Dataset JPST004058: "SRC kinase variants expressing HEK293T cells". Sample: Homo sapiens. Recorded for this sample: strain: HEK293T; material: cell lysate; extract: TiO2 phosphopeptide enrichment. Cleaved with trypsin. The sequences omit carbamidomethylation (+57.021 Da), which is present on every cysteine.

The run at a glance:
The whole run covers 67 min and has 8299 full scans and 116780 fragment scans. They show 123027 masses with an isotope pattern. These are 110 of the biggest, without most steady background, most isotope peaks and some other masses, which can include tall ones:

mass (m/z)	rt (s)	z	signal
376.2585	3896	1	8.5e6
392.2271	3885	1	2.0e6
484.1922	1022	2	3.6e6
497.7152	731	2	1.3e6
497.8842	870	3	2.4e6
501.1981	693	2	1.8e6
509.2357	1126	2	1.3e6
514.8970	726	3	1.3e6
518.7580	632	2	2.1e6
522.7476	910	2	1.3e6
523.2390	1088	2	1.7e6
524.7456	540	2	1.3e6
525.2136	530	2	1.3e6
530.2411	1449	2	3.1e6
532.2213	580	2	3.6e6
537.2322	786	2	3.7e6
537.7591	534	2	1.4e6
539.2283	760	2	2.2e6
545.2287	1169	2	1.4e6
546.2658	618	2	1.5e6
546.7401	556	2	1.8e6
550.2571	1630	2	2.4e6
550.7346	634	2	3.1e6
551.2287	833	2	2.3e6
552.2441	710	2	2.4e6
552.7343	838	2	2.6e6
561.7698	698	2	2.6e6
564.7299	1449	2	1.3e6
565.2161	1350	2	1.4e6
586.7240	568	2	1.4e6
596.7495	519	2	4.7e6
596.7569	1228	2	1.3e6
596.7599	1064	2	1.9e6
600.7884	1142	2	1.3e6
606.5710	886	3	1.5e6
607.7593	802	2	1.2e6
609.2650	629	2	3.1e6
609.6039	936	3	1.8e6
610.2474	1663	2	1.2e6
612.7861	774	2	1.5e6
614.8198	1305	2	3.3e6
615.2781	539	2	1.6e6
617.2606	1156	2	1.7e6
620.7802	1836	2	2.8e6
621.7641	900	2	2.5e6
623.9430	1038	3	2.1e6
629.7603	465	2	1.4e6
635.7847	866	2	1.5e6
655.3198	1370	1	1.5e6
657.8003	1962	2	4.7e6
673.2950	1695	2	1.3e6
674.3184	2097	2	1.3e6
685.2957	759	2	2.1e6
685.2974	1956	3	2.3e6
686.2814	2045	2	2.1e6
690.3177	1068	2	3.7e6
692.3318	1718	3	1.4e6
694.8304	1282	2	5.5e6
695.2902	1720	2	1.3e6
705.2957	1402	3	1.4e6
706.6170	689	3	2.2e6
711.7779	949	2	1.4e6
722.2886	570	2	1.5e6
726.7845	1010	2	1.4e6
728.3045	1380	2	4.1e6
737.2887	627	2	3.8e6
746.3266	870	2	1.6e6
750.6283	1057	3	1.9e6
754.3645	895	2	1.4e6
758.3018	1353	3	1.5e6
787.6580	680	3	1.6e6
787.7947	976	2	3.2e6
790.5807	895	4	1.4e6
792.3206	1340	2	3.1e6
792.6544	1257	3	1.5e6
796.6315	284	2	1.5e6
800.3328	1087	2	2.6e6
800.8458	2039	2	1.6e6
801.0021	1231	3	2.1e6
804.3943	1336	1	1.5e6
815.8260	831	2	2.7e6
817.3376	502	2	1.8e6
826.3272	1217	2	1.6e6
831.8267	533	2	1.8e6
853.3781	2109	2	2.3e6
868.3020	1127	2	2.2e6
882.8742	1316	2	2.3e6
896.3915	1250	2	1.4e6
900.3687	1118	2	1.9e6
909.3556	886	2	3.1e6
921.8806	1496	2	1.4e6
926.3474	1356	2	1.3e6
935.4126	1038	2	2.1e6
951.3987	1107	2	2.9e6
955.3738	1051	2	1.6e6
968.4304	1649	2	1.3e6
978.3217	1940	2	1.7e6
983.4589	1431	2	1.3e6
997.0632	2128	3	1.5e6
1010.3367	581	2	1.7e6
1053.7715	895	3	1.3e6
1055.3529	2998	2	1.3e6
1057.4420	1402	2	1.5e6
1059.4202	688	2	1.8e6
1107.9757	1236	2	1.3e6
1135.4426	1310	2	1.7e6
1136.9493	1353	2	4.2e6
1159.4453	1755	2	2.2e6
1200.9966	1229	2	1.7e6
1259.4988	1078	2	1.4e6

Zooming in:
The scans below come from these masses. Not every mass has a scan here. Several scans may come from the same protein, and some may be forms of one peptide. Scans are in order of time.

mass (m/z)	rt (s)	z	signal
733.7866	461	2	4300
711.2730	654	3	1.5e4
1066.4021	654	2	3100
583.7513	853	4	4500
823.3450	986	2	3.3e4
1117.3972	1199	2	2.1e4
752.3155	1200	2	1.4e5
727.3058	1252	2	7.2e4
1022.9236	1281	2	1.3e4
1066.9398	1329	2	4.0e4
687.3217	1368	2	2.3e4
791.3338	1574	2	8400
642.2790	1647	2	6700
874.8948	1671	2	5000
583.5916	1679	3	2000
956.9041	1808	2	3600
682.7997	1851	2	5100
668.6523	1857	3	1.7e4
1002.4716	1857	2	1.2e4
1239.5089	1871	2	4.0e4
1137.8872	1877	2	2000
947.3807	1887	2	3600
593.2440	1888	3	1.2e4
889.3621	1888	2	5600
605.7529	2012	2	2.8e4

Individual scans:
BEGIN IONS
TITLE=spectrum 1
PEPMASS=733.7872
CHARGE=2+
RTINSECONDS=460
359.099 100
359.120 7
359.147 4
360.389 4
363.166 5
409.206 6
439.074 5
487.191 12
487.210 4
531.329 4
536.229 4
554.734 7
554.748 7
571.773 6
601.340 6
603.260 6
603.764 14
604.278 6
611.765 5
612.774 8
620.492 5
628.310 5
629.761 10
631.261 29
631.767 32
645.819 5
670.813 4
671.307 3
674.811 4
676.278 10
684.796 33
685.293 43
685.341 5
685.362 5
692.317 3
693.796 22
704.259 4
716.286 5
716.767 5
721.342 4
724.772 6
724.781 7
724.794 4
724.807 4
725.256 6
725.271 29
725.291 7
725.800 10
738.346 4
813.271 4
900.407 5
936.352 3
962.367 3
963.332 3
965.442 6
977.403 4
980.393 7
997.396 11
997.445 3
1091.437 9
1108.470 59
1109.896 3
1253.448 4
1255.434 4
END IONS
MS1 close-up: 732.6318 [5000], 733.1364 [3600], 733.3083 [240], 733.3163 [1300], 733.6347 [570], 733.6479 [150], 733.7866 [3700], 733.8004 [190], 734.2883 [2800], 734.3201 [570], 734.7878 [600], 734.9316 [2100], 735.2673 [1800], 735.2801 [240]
Likeliest peptide: RGGHQNSY[Phospho]KPY[Phospho] - 0.80; alternatively RGGHQNS[Phospho]YKPY[Phospho] - 0.10
The peaks do not settle the modification site.
From: Heterogeneous nuclear ribonucleoprotein D0 (HNRNPD, Q14103)
Fragment ions for the leading candidate: 359.099 (y2), 1108.470 (b9), 685.293 (precursor-H3PO4^2 13C), 684.796 (precursor-H3PO4^2), 725.271 (precursor-NH3^2), 487.191 (y3), 1091.437 (b9-NH3), 554.734 (b9^2), 724.781 (precursor-H2O^2), 603.260 (b10^2), 1253.448 (y9), 963.332 (b8-NH3), 962.367 (b8-H2O)

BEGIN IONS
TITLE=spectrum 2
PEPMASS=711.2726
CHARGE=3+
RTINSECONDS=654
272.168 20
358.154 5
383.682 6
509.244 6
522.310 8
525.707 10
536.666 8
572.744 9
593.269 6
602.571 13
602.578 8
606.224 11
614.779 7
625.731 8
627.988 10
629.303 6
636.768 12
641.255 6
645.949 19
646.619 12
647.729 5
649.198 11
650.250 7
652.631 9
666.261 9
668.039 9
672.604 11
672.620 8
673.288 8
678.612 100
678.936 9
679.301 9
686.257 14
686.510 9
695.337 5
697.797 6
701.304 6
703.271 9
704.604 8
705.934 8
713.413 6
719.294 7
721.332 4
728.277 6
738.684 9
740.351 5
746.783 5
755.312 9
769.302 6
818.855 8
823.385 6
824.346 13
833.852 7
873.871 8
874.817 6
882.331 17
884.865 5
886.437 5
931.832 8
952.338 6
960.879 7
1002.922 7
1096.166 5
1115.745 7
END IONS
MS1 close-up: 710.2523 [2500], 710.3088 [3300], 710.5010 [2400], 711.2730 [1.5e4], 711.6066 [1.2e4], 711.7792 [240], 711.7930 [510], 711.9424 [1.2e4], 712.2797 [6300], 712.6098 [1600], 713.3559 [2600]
Likeliest peptide: IDAS[Phospho]KNEEDEGHSNSS[Phospho]PR - 0.85; alternatively IDAS[Phospho]KNEEDEGHSNS[Phospho]SPR - 0.05; alternatively IDAS[Phospho]KNEEDEGHS[Phospho]NSSPR - 0.05
The peaks do not settle the modification site.
From: Heterogeneous nuclear ribonucleoprotein D0 (HNRNPD, Q14103)
Fragment ions for the leading candidate: 678.612 (precursor-H3PO4^3), 272.168 (y2), 606.224 (b10^2), 525.707 (y9^2), 703.271 (b12^2), 625.731 (b11-H2O^2), 960.879 (y17-H3PO4^2), 629.303 (y6-H3PO4), 697.797 (b13-H3PO4^2), 383.682 (y7-H3PO4^2), 952.338 (y16^2), 823.385 (y8-H3PO4), 740.351 (b7-H3PO4), 746.783 (b13^2), 647.729 (y11^2)

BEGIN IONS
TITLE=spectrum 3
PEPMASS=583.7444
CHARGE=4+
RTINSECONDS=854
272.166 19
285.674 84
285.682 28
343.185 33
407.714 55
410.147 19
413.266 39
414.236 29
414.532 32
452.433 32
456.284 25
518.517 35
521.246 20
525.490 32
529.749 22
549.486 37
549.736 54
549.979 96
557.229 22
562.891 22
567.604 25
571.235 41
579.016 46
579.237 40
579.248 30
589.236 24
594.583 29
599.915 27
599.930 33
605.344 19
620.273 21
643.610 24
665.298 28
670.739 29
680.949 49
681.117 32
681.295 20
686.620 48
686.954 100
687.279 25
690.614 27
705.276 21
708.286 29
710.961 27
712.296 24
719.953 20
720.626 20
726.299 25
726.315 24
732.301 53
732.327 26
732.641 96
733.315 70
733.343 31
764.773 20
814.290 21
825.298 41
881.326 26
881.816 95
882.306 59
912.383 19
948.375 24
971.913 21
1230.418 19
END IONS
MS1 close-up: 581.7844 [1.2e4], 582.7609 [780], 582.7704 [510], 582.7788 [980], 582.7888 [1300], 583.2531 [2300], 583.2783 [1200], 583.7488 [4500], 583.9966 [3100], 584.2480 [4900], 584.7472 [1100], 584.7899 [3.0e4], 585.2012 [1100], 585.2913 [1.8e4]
Likeliest peptide: HHEMPREY[Phospho]NEDEDPAARR - 0.99
From: Protein Red (IK, Q13123)
Fragment ions: 686.954 (y16^3 13C), 732.641 (y17^3 13C), 881.816 (b13^2), 285.674 (y5^2), 407.714 (y7^2), 549.736 (y17^4 13C), 732.301 (y17^3), 686.620 (y16^3), 579.237 (precursor-H2O^4), 549.486 (y17^4), 343.185 (y6^2), 599.930 (y14^3), 708.286 (y11^2), 643.610 (y15^3), 529.749 (y9^2), 719.953 (b17^3)

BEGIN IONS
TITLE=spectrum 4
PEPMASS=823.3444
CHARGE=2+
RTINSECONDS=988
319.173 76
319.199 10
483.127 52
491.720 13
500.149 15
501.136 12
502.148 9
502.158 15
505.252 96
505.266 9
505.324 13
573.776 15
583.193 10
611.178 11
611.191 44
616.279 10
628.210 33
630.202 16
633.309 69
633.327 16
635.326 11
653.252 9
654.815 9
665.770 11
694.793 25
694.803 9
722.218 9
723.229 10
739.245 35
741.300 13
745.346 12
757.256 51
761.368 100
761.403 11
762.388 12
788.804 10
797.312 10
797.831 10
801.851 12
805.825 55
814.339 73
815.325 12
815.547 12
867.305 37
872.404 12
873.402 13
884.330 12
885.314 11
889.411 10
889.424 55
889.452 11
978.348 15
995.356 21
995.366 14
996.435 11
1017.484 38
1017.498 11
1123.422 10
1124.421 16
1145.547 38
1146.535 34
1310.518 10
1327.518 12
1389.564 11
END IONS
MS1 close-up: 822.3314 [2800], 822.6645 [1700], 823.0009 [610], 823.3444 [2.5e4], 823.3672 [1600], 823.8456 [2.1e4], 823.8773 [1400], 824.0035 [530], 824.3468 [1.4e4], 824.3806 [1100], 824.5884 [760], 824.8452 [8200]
Likeliest peptide: EQY[Phospho]QQQQQWGSR - 0.99
From: Heterogeneous nuclear ribonucleoprotein D0 (HNRNPD, Q14103)
Fragment ions: 761.368 (y6), 505.252 (y4), 319.173 (y3), 814.339 (precursor-H2O^2), 633.309 (y5), 889.424 (y7), 483.127 (b3-H2O), 757.256 (b5), 611.191 (b4-H2O), 1017.484 (y8), 1145.547 (y9), 867.305 (b6-H2O), 739.245 (b5-H2O), 628.210 (int. QY[Phospho]QQ), 694.793 (y10^2), 995.366 (b7-H2O), 1327.518 (b9), 501.136 (b3), 872.404 (y7-NH3), 885.314 (b6), 616.279 (y5-NH3), 1123.422 (b8-H2O)

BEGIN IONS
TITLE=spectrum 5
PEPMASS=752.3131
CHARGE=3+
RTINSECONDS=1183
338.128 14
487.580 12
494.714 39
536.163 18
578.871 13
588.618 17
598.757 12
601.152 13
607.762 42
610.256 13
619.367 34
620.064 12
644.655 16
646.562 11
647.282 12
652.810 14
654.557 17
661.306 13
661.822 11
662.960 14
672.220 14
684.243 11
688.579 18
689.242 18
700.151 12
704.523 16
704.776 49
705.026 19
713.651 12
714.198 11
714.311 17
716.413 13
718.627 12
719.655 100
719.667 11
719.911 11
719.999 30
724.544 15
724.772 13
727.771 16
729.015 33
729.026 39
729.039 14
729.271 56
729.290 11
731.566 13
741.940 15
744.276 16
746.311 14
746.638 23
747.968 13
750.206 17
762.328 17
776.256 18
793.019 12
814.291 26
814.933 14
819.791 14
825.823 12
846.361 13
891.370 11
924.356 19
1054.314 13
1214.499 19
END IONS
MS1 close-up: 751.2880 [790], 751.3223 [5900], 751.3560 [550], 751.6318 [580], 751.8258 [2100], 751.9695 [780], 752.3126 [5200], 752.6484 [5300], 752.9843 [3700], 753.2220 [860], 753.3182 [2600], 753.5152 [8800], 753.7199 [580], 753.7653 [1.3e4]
Likeliest peptide: KS[Phospho]CVEEPEPEPEAAEGDGDK via the M+2 peak - 0.50; alternatively something else - 0.50
From: Hepatoma-derived growth factor (HDGF, P51858), if the peptide is right
Fragment ions: 607.762 (y12^2), 494.714 (y10^2), 762.328 (y8), 598.757 (y12-H2O^2), 684.243 (b5), 891.370 (y9)

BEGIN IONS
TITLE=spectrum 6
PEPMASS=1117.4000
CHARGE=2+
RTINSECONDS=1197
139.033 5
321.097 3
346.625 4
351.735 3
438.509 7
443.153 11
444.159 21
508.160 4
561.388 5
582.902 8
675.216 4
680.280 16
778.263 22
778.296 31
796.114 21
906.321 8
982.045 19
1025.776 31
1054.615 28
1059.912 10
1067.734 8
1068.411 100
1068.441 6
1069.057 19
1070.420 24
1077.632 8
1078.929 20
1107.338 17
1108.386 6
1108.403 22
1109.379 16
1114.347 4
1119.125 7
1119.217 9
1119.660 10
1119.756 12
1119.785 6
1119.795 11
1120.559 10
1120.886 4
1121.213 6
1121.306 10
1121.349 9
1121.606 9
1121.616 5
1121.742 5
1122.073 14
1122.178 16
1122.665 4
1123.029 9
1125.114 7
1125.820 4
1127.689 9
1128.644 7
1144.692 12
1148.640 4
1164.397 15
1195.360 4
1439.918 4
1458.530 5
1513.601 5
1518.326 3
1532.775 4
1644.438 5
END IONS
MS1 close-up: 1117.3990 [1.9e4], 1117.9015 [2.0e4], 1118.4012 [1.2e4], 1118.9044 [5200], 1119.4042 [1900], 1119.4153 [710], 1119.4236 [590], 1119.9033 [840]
Likeliest peptide: [Gln->pyro-Glu]-QVTRDY[Phospho]DEEEQGY[Phospho]DSEK - 0.45; alternatively [Gln->pyro-Glu]-QVTRDY[Phospho]DEEEQGYDS[Phospho]EK - 0.15; alternatively something else - 0.40
The peaks do not settle the modification site.
From: Serine/arginine-rich splicing factor 11 (SRSF11, Q05519), if the peptide is right
Fragment ions for the leading candidate: 1068.411 (precursor-H3PO4^2), 778.263 (y6), 1164.397 (y9), 906.321 (y7), 1108.386 (precursor-H2O^2)

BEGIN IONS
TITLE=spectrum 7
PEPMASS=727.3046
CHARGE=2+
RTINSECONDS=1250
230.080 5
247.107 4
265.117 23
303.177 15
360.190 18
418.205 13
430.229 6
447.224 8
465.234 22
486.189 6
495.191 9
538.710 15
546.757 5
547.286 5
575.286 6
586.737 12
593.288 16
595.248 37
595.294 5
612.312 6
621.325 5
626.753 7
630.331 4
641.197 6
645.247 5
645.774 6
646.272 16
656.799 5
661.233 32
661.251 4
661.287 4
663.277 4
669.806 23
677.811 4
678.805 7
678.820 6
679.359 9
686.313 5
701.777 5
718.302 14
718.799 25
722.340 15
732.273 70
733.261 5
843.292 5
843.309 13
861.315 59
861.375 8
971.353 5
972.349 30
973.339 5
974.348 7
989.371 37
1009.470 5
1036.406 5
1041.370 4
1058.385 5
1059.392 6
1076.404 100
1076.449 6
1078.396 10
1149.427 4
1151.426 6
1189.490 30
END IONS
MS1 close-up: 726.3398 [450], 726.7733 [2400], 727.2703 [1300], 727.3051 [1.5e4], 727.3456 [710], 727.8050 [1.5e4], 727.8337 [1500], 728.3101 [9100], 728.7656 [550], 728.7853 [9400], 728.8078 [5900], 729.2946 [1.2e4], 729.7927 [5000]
Likeliest peptide: YTISQEAY[Phospho]DQR - 0.99
From: Tubulin-folding cofactor B (TBCB, Q99426)
Fragment ions: 1076.404 (y8), 732.273 (y5), 861.315 (y6), 595.248 (y9^2), 989.371 (y7), 661.233 (y4), 972.349 (y7-NH3), 1189.490 (y9), 718.799 (precursor-NH3^2), 265.117 (b2), 465.234 (b4), 360.190 (b3-H2O), 593.288 (b5), 303.177 (y2), 722.340 (b6), 538.710 (y8^2), 718.302 (precursor-H2O^2), 843.309 (y6-H2O), 418.205 (y3), 586.737 (y9-NH3^2), 495.191 (y7^2), 447.224 (b4-H2O), 430.229 (int. TISQ), 1151.426 (b9), 645.774 (y10^2), 1059.392 (y8-NH3), 575.286 (b5-H2O), 486.189 (y7-H2O^2), 1058.385 (y8-H2O), 971.353 (y7-H2O), 1036.406 (b8), 247.107 (b2-H2O)

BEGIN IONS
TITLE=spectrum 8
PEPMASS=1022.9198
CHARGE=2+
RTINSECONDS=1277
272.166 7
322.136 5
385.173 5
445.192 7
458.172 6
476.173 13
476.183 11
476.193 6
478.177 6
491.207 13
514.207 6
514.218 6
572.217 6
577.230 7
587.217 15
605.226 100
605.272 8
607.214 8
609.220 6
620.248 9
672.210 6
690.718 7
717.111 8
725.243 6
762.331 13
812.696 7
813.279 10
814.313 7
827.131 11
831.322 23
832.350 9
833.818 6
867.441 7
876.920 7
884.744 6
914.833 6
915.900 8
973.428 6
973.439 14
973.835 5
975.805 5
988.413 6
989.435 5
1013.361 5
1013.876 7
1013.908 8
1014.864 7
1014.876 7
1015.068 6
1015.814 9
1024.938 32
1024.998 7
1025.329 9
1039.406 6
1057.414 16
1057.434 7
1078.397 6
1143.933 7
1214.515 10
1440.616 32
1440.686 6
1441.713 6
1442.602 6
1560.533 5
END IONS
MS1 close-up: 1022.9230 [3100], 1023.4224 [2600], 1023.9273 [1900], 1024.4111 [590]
Likeliest peptide: SCVEEPEPEPEAAEGDGDK - 0.90
From: Hepatoma-derived growth factor (HDGF, P51858)
Fragment ions: 605.226 (b5), 1440.616 (y14), 831.322 (b7), 1057.414 (b9), 587.217 (b5-H2O), 762.331 (y8), 491.207 (y5), 476.183 (b4), 1214.515 (y12), 620.248 (y6), 1013.908 (precursor-H2O^2), 577.230 (a5), 988.413 (y10), 1039.406 (b9-H2O), 458.172 (b4-H2O)

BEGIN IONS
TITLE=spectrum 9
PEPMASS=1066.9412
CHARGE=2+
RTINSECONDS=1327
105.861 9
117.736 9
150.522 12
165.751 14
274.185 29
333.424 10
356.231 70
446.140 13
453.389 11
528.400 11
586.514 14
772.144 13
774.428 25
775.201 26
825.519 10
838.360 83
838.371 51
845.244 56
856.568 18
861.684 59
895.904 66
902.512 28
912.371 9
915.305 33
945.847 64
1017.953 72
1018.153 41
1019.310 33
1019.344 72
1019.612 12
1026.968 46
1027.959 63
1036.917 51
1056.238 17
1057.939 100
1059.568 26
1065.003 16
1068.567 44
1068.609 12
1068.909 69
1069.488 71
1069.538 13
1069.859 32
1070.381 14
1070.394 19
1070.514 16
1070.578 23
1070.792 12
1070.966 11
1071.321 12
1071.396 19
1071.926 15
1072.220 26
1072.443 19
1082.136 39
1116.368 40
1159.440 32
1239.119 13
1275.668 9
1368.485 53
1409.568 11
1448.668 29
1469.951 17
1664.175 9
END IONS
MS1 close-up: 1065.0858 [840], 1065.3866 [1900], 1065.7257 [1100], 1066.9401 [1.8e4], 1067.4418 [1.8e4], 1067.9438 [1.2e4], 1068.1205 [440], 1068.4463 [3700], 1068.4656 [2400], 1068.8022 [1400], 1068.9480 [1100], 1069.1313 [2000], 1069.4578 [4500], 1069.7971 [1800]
Likeliest peptide: Y[Phospho]TISQEAY[Phospho]DQRQDTVR - 0.40; alternatively Y[Phospho]TISQEAYDQRQDT[Phospho]VR - 0.15; alternatively Y[Phospho]TIS[Phospho]QEAYDQRQDTVR - 0.10; alternatively YT[Phospho]ISQEAYDQRQDT[Phospho]VR - 0.10; alternatively something else - 0.25
The peaks do not settle the modification site.
From: Tubulin-folding cofactor B (TBCB, Q99426), if the peptide is right
Fragment ions for the leading candidate: 1057.939 (precursor-H2O^2), 838.360 (y13^2), 1017.953 (precursor-H3PO4^2), 1116.368 (b8), 274.185 (y2), 774.428 (y6)

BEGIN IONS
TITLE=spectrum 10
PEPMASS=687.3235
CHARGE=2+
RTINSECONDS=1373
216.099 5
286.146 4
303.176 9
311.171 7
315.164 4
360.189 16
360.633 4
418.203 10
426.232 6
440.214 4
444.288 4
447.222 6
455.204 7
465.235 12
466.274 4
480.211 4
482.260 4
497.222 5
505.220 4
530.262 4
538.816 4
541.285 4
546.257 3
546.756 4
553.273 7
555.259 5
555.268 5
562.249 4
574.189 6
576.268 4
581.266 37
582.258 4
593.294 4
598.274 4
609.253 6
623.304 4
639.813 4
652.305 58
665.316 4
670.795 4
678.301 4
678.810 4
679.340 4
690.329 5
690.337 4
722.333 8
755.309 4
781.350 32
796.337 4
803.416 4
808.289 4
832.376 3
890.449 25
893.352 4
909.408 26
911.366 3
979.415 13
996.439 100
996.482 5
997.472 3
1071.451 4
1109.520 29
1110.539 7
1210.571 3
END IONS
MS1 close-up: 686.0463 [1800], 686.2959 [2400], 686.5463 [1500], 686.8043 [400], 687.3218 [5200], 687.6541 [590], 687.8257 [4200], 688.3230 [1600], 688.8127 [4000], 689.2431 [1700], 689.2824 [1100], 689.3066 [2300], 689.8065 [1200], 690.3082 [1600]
Relative to scan 7, the neutral mass is about 79.96 Da lighter. Recurring here: that scan's b4, b5, b6, y2 and y3. Moved by the same mass: scan 7's b9 to 1071.451, y4 to 581.266, y5 to 652.305, y6 to 781.350, y7 to 909.408.
Likeliest peptide: YTISQEAYDQR - 0.99
From: Tubulin-folding cofactor B (TBCB, Q99426)
Fragment ions: 996.439 (y8), 652.305 (y5), 581.266 (y4), 781.350 (y6), 1109.520 (y9), 909.408 (y7), 360.189 (b3-H2O), 979.415 (y8-NH3), 465.235 (b4), 418.203 (y3), 303.176 (y2), 722.333 (b6), 455.204 (y7^2), 447.222 (b4-H2O), 216.099 (int. SQ), 555.268 (y9^2), 1071.451 (b9), 593.294 (b5), 286.146 (y2-NH3), 678.810 (precursor-NH3^2), 576.268 (b5-NH3), 546.756 (y9-NH3^2), 1210.571 (y10), 546.257 (y9-H2O^2)

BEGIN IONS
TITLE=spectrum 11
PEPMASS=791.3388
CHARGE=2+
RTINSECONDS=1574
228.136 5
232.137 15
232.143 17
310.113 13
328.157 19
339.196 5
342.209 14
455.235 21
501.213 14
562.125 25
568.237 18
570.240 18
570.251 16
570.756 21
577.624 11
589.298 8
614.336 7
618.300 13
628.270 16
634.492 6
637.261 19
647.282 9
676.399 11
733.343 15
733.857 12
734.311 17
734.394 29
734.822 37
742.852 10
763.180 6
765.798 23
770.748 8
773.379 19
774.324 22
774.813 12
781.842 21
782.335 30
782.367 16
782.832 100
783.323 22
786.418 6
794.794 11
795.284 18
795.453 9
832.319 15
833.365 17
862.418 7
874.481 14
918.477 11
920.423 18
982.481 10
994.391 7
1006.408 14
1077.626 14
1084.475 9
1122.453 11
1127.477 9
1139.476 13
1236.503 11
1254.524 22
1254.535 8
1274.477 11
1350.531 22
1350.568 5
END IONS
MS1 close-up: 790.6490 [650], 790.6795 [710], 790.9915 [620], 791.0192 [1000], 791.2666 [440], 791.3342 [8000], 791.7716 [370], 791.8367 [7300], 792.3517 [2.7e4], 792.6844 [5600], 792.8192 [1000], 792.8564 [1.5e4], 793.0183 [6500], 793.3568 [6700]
Likeliest peptide: NNVDGHLY[Phospho]ELDGR - 0.99
From: Ubiquitin carboxyl-terminal hydrolase isozyme L1 (UCHL1, P09936)
Fragment ions: 782.832 (precursor-NH3^2), 782.335 (precursor-H2O^2), 1350.531 (b11), 1254.524 (y10), 570.756 (y9^2 13C), 328.157 (b3), 637.261 (b6), 232.143 (y2), 734.311 (y12^2), 570.251 (y9^2), 832.319 (y6), 1139.476 (y9), 310.113 (int. DGH), 1122.453 (y9-NH3), 1236.503 (y10-H2O), 589.298 (y5)

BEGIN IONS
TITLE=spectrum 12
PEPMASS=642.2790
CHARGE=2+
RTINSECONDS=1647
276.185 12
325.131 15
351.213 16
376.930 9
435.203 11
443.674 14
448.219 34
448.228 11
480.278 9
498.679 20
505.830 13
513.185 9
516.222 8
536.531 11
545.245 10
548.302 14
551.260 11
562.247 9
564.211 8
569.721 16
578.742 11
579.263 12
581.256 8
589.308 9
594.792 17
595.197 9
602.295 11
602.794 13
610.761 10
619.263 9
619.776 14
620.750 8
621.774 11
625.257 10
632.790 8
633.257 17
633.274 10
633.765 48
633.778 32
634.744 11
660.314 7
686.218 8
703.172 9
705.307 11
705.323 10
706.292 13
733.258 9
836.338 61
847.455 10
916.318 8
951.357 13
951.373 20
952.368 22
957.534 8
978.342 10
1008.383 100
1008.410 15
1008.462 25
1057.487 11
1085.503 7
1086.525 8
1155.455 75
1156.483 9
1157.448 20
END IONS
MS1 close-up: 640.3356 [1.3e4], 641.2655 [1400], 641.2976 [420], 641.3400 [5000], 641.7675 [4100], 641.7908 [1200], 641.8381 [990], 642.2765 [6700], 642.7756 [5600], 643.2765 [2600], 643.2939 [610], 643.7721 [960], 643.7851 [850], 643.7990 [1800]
Likeliest peptide: KFGDMSY[Phospho]SIR - 0.99
From: Tumor protein D53 (TPD52L1, Q16890)
Fragment ions: 1008.383 (y8), 1155.455 (y9), 836.338 (y6), 633.765 (precursor-NH3^2), 448.219 (b4), 498.679 (b8^2), 569.721 (y9-NH3^2), 325.131 (b6-NH3^2), 951.357 (y7), 579.263 (b5), 705.307 (y5), 633.274 (precursor-H2O^2), 978.342 (b8-H2O)

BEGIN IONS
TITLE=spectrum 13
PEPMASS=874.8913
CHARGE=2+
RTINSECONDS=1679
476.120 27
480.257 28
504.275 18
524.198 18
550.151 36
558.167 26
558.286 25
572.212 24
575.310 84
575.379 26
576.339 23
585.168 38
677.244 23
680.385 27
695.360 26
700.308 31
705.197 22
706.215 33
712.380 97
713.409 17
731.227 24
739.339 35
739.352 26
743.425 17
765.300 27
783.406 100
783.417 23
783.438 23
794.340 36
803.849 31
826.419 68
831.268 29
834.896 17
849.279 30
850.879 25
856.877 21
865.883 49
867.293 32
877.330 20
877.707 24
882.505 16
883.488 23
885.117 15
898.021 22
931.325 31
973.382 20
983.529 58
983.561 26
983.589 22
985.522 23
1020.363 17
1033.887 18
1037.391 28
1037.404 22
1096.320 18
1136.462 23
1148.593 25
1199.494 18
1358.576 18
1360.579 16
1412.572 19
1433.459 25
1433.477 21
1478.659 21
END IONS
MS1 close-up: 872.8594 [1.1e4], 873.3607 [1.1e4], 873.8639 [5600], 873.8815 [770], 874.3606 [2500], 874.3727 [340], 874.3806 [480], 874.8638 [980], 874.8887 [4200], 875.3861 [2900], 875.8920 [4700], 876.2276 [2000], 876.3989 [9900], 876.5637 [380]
Likeliest peptide: GSQSY[Phospho]YTVAHAISER - 0.75; alternatively GSQS[Phospho]YYTVAHAISER - 0.10; alternatively GSQSYY[Phospho]TVAHAISER - 0.10; alternatively GS[Phospho]QSYYTVAHAISER - 0.05
The peaks do not settle the modification site.
From: SWI/SNF-related matrix-associated actin-dependent regulator of chromatin subfamily A member 2 (SMARCA2, P51531)
Fragment ions for the leading candidate: 783.406 (y7), 712.380 (y6), 575.310 (y5), 983.529 (y9), 865.883 (precursor-H2O^2), 585.168 (b5-H2O), 794.340 (y13-NH3^2), 867.293 (b7), 849.279 (b7-H2O), 1037.391 (b9), 695.360 (y6-NH3), 558.286 (y5-NH3), 1358.576 (b12), 504.275 (y4), 1020.363 (b9-NH3)

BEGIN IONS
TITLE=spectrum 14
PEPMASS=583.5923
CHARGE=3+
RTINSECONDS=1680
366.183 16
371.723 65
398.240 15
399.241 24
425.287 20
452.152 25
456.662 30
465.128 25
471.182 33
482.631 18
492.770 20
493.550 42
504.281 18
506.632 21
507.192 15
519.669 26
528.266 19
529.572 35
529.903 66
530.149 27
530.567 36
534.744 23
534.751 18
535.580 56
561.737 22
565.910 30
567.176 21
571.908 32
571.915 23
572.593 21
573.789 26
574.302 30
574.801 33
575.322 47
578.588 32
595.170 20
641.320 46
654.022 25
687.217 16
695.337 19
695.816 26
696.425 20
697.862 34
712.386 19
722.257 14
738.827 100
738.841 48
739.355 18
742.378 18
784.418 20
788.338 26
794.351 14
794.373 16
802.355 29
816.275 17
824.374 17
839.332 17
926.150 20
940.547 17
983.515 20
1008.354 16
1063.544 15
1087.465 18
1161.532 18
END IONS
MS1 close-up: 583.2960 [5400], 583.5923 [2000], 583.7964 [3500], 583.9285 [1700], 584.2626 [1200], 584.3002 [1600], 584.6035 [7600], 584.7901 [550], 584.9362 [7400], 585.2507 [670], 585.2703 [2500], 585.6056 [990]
Likeliest peptide: GSQSY[Phospho]YTVAHAISER - 0.55; alternatively GSQSYY[Phospho]TVAHAISER - 0.25; alternatively GSQS[Phospho]YYTVAHAISER - 0.05
The peaks do not settle the modification site.
From: SWI/SNF-related matrix-associated actin-dependent regulator of chromatin subfamily A member 2 (SMARCA2, P51531)
Fragment ions for the leading candidate: 738.827 (y12^2), 535.580 (y13^3), 575.322 (y5), 573.789 (y10^2), 983.515 (y9), 695.337 (y6-NH3), 712.386 (y6), 504.281 (y4), 794.351 (y13-NH3^2)

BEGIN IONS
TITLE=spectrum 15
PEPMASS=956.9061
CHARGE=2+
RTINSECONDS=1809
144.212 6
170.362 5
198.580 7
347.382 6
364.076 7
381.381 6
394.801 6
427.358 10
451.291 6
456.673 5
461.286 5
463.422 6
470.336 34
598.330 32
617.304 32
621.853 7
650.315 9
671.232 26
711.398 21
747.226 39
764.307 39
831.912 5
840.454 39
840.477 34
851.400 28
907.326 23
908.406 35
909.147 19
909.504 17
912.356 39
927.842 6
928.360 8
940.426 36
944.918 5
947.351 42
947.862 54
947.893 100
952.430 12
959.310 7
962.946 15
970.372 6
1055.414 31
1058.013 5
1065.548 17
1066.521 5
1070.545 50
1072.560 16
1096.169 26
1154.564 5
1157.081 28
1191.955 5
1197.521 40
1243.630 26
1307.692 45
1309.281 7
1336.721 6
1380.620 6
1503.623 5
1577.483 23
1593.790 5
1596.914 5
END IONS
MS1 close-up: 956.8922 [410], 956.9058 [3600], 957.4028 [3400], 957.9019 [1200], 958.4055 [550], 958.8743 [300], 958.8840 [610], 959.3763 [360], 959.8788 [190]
Likeliest peptide: unassigned

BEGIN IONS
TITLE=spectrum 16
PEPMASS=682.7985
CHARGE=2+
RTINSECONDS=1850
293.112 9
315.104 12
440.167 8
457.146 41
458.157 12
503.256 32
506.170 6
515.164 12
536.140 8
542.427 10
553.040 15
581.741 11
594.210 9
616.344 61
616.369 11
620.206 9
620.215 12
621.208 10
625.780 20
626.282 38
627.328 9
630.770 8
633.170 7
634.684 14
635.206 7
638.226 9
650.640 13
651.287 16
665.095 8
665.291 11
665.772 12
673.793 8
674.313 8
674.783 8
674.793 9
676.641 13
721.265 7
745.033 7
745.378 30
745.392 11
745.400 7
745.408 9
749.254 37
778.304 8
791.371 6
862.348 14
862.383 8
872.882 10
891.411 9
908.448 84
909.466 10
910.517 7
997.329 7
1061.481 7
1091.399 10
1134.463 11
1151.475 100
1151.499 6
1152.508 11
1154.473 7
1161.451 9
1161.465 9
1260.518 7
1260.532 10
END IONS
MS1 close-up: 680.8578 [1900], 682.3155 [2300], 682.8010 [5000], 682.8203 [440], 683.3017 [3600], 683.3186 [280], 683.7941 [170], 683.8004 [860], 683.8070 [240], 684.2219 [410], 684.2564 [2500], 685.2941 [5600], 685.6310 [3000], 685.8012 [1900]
Likeliest peptide: NVY[Phospho]YELNDVR - 0.99
From: Sickle tail protein homolog (KIAA1217, Q5T5P2)
Fragment ions: 1151.475 (y8), 908.448 (y7), 616.344 (y5), 457.146 (b3), 749.254 (b5), 503.256 (y4), 745.378 (y6), 625.780 (y9^2), 862.348 (b6), 620.215 (b4), 1134.463 (y8-NH3), 1091.399 (b8), 293.112 (int. YE), 891.411 (y7-NH3), 536.140 (int. Y[Phospho]YE), 673.793 (precursor-H2O^2), 506.170 (int. VY[Phospho]Y)

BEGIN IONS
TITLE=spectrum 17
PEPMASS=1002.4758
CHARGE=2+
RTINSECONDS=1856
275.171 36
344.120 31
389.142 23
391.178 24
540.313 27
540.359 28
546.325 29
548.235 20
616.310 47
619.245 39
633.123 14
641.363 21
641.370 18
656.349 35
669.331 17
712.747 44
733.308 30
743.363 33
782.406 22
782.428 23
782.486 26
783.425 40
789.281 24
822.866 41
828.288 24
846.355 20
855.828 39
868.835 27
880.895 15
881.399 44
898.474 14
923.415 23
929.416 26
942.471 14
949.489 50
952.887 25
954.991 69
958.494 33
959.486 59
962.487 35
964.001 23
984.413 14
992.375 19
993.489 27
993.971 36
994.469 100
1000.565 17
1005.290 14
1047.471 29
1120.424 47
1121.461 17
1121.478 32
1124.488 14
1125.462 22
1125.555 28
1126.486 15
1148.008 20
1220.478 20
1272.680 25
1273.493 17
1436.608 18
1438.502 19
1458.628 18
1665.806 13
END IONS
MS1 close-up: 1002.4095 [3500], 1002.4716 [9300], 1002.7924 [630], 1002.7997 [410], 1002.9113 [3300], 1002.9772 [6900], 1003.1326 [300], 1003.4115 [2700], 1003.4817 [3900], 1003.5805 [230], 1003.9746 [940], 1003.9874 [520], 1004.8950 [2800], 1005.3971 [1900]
Likeliest peptide: DRAPQTLPS[Phospho]PEADALAGSK - 0.90
From: Homeobox protein Hox-C9 (HOXC9, P31274)
Fragment ions: 822.866 (y16-NH3^2), 993.971 (precursor-NH3^2), 958.494 (y10), 546.325 (y6), 993.489 (precursor-H2O^2), 929.416 (b18^2), 782.406 (b7), 1125.462 (y11), 1458.628 (b13), 669.331 (b6), 1126.486 (b10-NH3)

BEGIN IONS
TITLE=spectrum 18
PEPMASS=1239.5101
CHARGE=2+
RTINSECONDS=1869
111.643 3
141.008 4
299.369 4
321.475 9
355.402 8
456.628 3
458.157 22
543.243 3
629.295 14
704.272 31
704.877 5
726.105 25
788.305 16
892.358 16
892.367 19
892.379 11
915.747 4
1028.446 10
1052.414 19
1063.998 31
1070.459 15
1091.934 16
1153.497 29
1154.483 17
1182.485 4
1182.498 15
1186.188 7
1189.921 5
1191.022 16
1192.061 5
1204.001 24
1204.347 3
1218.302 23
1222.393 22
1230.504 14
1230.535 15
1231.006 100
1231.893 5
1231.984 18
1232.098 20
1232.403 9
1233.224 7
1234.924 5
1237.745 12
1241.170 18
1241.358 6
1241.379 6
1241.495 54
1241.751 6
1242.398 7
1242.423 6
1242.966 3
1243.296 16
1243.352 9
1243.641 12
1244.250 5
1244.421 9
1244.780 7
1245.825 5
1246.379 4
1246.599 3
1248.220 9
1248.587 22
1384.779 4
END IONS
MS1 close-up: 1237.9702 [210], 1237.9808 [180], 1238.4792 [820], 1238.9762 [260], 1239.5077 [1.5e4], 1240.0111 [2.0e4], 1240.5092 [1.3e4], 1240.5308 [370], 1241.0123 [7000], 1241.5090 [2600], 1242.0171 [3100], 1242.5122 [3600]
Likeliest peptide: DGVNKDY[Phospho]EETELISTTANY[Phospho]R - 0.35; alternatively DGVNKDYEET[Phospho]ELISTTANY[Phospho]R - 0.15; alternatively something else - 0.50
The peaks do not settle the modification site.
From: Protein Red (IK, Q13123), if the peptide is right
Fragment ions for the leading candidate: 1231.006 (precursor-NH3^2), 704.272 (y5), 1153.497 (y18^2), 892.358 (y7), 788.305 (y6-NH3), 1230.535 (y10-NH3), 1230.504 (precursor-H2O^2), 629.295 (b6)

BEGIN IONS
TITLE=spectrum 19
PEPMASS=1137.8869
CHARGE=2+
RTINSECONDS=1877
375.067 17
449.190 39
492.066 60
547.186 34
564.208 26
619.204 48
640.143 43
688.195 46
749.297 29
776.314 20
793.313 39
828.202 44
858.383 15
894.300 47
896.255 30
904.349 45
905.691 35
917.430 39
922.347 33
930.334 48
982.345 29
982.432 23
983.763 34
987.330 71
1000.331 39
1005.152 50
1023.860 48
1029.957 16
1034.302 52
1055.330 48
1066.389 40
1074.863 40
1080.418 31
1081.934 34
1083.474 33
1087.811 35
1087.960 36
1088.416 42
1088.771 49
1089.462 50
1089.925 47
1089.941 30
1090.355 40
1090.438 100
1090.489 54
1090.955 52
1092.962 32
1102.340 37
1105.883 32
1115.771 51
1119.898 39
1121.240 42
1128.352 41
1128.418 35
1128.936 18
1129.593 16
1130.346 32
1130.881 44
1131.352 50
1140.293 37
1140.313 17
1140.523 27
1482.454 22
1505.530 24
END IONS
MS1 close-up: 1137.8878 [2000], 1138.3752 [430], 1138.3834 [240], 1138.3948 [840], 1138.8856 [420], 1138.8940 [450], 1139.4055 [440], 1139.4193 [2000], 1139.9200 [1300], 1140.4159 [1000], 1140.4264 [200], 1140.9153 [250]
Likeliest peptide: WDFDTQEEYS[Phospho]EY[Phospho]M[Oxidation]NNK - 0.70; alternatively WDFDTQEEY[Phospho]S[Phospho]EYM[Oxidation]NNK - 0.10; alternatively WDFDTQEEY[Phospho]SEY[Phospho]M[Oxidation]NNK - 0.10
The peaks do not settle the modification site.
From: Protein Red (IK, Q13123)
Fragment ions for the leading candidate: 987.330 (y14^2), 894.300 (y6), 904.349 (b7-H2O), 793.313 (b6), 922.347 (b7), 1105.883 (precursor-CH4SO^2), 564.208 (b4), 1482.454 (y10)

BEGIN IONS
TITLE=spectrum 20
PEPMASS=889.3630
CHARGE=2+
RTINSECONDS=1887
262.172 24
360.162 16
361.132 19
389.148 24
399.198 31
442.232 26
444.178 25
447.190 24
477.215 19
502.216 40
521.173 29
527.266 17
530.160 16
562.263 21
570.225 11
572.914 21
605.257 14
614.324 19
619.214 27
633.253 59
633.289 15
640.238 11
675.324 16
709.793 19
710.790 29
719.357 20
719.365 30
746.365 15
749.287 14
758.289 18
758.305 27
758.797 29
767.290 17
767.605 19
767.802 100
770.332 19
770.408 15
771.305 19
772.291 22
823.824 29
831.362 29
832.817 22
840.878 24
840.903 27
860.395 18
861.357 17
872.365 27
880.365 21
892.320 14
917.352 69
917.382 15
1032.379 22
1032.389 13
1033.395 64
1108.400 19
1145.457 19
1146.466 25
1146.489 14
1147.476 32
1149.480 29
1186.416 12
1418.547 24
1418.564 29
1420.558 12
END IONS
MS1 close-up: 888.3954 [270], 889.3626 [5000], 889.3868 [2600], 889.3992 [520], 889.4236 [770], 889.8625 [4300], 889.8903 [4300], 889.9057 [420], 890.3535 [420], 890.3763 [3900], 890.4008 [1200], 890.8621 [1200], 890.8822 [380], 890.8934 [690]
Likeliest peptide: IMDSGELDFY[Phospho]QHDK - 0.99
From: Glucocorticoid modulatory element-binding protein 2 (GMEB2, Q9UKD1)
Fragment ions: 917.352 (y6), 633.253 (b6), 1147.476 (y8 13C2), 399.198 (y3), 823.824 (y13-H2O^2), 758.797 (b12^2), 1418.564 (y11), 619.214 (int. LDFY[Phospho]), 1146.466 (y8 13C), 447.190 (b4), 832.817 (y13^2), 1032.379 (y7), 880.365 (precursor-H2O^2), 1145.457 (y8), 709.793 (y11^2), 758.289 (y12-H2O^2), 861.357 (b8), 527.266 (y4), 767.290 (y12^2), 360.162 (b3), 605.257 (a6)

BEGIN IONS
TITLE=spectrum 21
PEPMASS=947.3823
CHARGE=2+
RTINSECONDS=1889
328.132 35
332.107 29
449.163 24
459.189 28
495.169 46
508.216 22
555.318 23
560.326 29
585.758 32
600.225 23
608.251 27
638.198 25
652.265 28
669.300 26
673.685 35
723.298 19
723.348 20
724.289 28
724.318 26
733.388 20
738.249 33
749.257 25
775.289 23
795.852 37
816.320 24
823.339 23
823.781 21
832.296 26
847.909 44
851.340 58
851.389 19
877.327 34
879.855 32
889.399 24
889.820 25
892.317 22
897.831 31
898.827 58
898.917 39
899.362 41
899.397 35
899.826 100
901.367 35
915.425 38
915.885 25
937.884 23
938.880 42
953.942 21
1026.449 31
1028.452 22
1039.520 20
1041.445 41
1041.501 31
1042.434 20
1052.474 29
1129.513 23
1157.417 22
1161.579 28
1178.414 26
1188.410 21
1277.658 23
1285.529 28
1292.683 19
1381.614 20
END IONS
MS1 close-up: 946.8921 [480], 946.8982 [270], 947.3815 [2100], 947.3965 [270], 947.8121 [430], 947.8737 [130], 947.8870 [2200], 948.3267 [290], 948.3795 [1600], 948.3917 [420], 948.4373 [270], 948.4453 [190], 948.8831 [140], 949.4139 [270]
Likeliest peptide: T[Phospho]YSTSFTPMY[Phospho]HAVTK - 0.20; alternatively TYS[Phospho]TSFTPMY[Phospho]HAVTK - 0.15; alternatively TYSTS[Phospho]FTPMY[Phospho]HAVTK - 0.05; alternatively TYST[Phospho]SFTPMY[Phospho]HAVTK - 0.05; alternatively something else - 0.55
The peaks do not settle the modification site.
From: Glutathione reductase, mitochondrial (GSR, P00390), if the peptide is right
Fragment ions for the leading candidate: 938.880 (precursor-NH3^2), 1026.449 (y8), 669.300 (b6-H3PO4), 749.257 (b6-H2O), 555.318 (y5), 723.298 (y12-NH3^2)

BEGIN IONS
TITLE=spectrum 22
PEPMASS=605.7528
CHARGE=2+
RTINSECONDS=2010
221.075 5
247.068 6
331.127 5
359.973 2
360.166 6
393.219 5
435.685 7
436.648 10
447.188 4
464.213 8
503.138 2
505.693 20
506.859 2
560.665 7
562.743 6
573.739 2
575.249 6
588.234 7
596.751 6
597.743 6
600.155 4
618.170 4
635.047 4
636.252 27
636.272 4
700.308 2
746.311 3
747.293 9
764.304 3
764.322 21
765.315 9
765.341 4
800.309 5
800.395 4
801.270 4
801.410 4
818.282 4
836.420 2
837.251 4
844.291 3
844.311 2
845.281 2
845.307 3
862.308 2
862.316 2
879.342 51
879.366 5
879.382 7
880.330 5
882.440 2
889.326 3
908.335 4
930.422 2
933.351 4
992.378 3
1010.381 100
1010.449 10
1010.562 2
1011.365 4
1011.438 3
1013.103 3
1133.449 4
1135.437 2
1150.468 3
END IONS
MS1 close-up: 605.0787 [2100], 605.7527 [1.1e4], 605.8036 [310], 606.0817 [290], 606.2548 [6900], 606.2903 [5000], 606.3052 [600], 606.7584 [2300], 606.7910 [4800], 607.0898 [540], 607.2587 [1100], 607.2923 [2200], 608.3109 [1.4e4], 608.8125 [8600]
Likeliest peptide: SLMDQY[Phospho]FAR - 0.99
From: Eukaryotic translation initiation factor 4 gamma 2 (EIF4G2, P78344)
Fragment ions: 1010.381 (y7), 879.342 (y6), 636.252 (y4), 764.322 (y5), 505.693 (y7^2), 747.293 (y5-NH3), 596.751 (precursor-H2O^2), 575.249 (b5), 393.219 (y3), 447.188 (b4), 818.282 (b6), 992.378 (y7-H2O), 862.316 (y6-NH3)

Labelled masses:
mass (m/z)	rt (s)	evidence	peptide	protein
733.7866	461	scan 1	RGGHQNSY[Phospho]KPY[Phospho] (site uncertain)	HNRNPD
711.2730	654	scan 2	IDAS[Phospho]KNEEDEGHSNSS[Phospho]PR (site uncertain)	HNRNPD
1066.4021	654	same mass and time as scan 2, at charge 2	IDAS[Phospho]KNEEDEGHSNSS[Phospho]PR (site uncertain)	HNRNPD
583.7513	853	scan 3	HHEMPREY[Phospho]NEDEDPAARR	IK
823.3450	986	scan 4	EQY[Phospho]QQQQQWGSR	HNRNPD
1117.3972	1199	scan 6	[Gln->pyro-Glu]-QVTRDY[Phospho]DEEEQGY[Phospho]DSEK (only a guess)	SRSF11, if the peptide is right
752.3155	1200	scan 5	KS[Phospho]CVEEPEPEPEAAEGDGDK via the M+2 peak (uncertain)	HDGF, if the peptide is right
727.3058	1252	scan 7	YTISQEAY[Phospho]DQR	TBCB
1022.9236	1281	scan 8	SCVEEPEPEPEAAEGDGDK	HDGF
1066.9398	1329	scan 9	Y[Phospho]TISQEAY[Phospho]DQRQDTVR (only a guess)	TBCB, if the peptide is right
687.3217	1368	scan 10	YTISQEAYDQR	TBCB
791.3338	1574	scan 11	NNVDGHLY[Phospho]ELDGR	UCHL1
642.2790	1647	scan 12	KFGDMSY[Phospho]SIR	TPD52L1
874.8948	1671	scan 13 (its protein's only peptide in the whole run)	GSQSY[Phospho]YTVAHAISER (site uncertain)	SMARCA2 (rests on one peptide)
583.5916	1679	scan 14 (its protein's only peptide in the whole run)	GSQSY[Phospho]YTVAHAISER (site uncertain)	SMARCA2 (rests on one peptide)
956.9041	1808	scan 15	unknown	-
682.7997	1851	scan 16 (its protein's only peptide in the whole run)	NVY[Phospho]YELNDVR	KIAA1217 (rests on one peptide)
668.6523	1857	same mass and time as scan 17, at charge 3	DRAPQTLPS[Phospho]PEADALAGSK	HOXC9
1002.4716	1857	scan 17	DRAPQTLPS[Phospho]PEADALAGSK	HOXC9
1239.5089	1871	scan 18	DGVNKDY[Phospho]EETELISTTANY[Phospho]R (only a guess)	IK, if the peptide is right
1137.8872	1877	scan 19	WDFDTQEEYS[Phospho]EY[Phospho]M[Oxidation]NNK (site uncertain)	IK
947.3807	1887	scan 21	T[Phospho]YSTSFTPMY[Phospho]HAVTK (only a guess)	GSR, if the peptide is right
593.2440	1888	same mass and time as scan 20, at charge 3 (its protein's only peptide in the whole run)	IMDSGELDFY[Phospho]QHDK	GMEB2 (rests on one peptide)
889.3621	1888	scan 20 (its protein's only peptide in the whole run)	IMDSGELDFY[Phospho]QHDK	GMEB2 (rests on one peptide)
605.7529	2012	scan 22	SLMDQY[Phospho]FAR	EIF4G2

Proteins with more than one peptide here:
- Scans 1, 2 and 4: 3 peptides of Heterogeneous nuclear ribonucleoprotein D0 (HNRNPD, Q14103). These scans cover residues 68-85, 261-272 and 345-355 of its 355 residues.
- Scans 3 and 19: 2 peptides of Protein Red (IK, Q13123). These scans cover residues 57-74 and 481-496 of its 557 residues. Scan 18 may belong here too.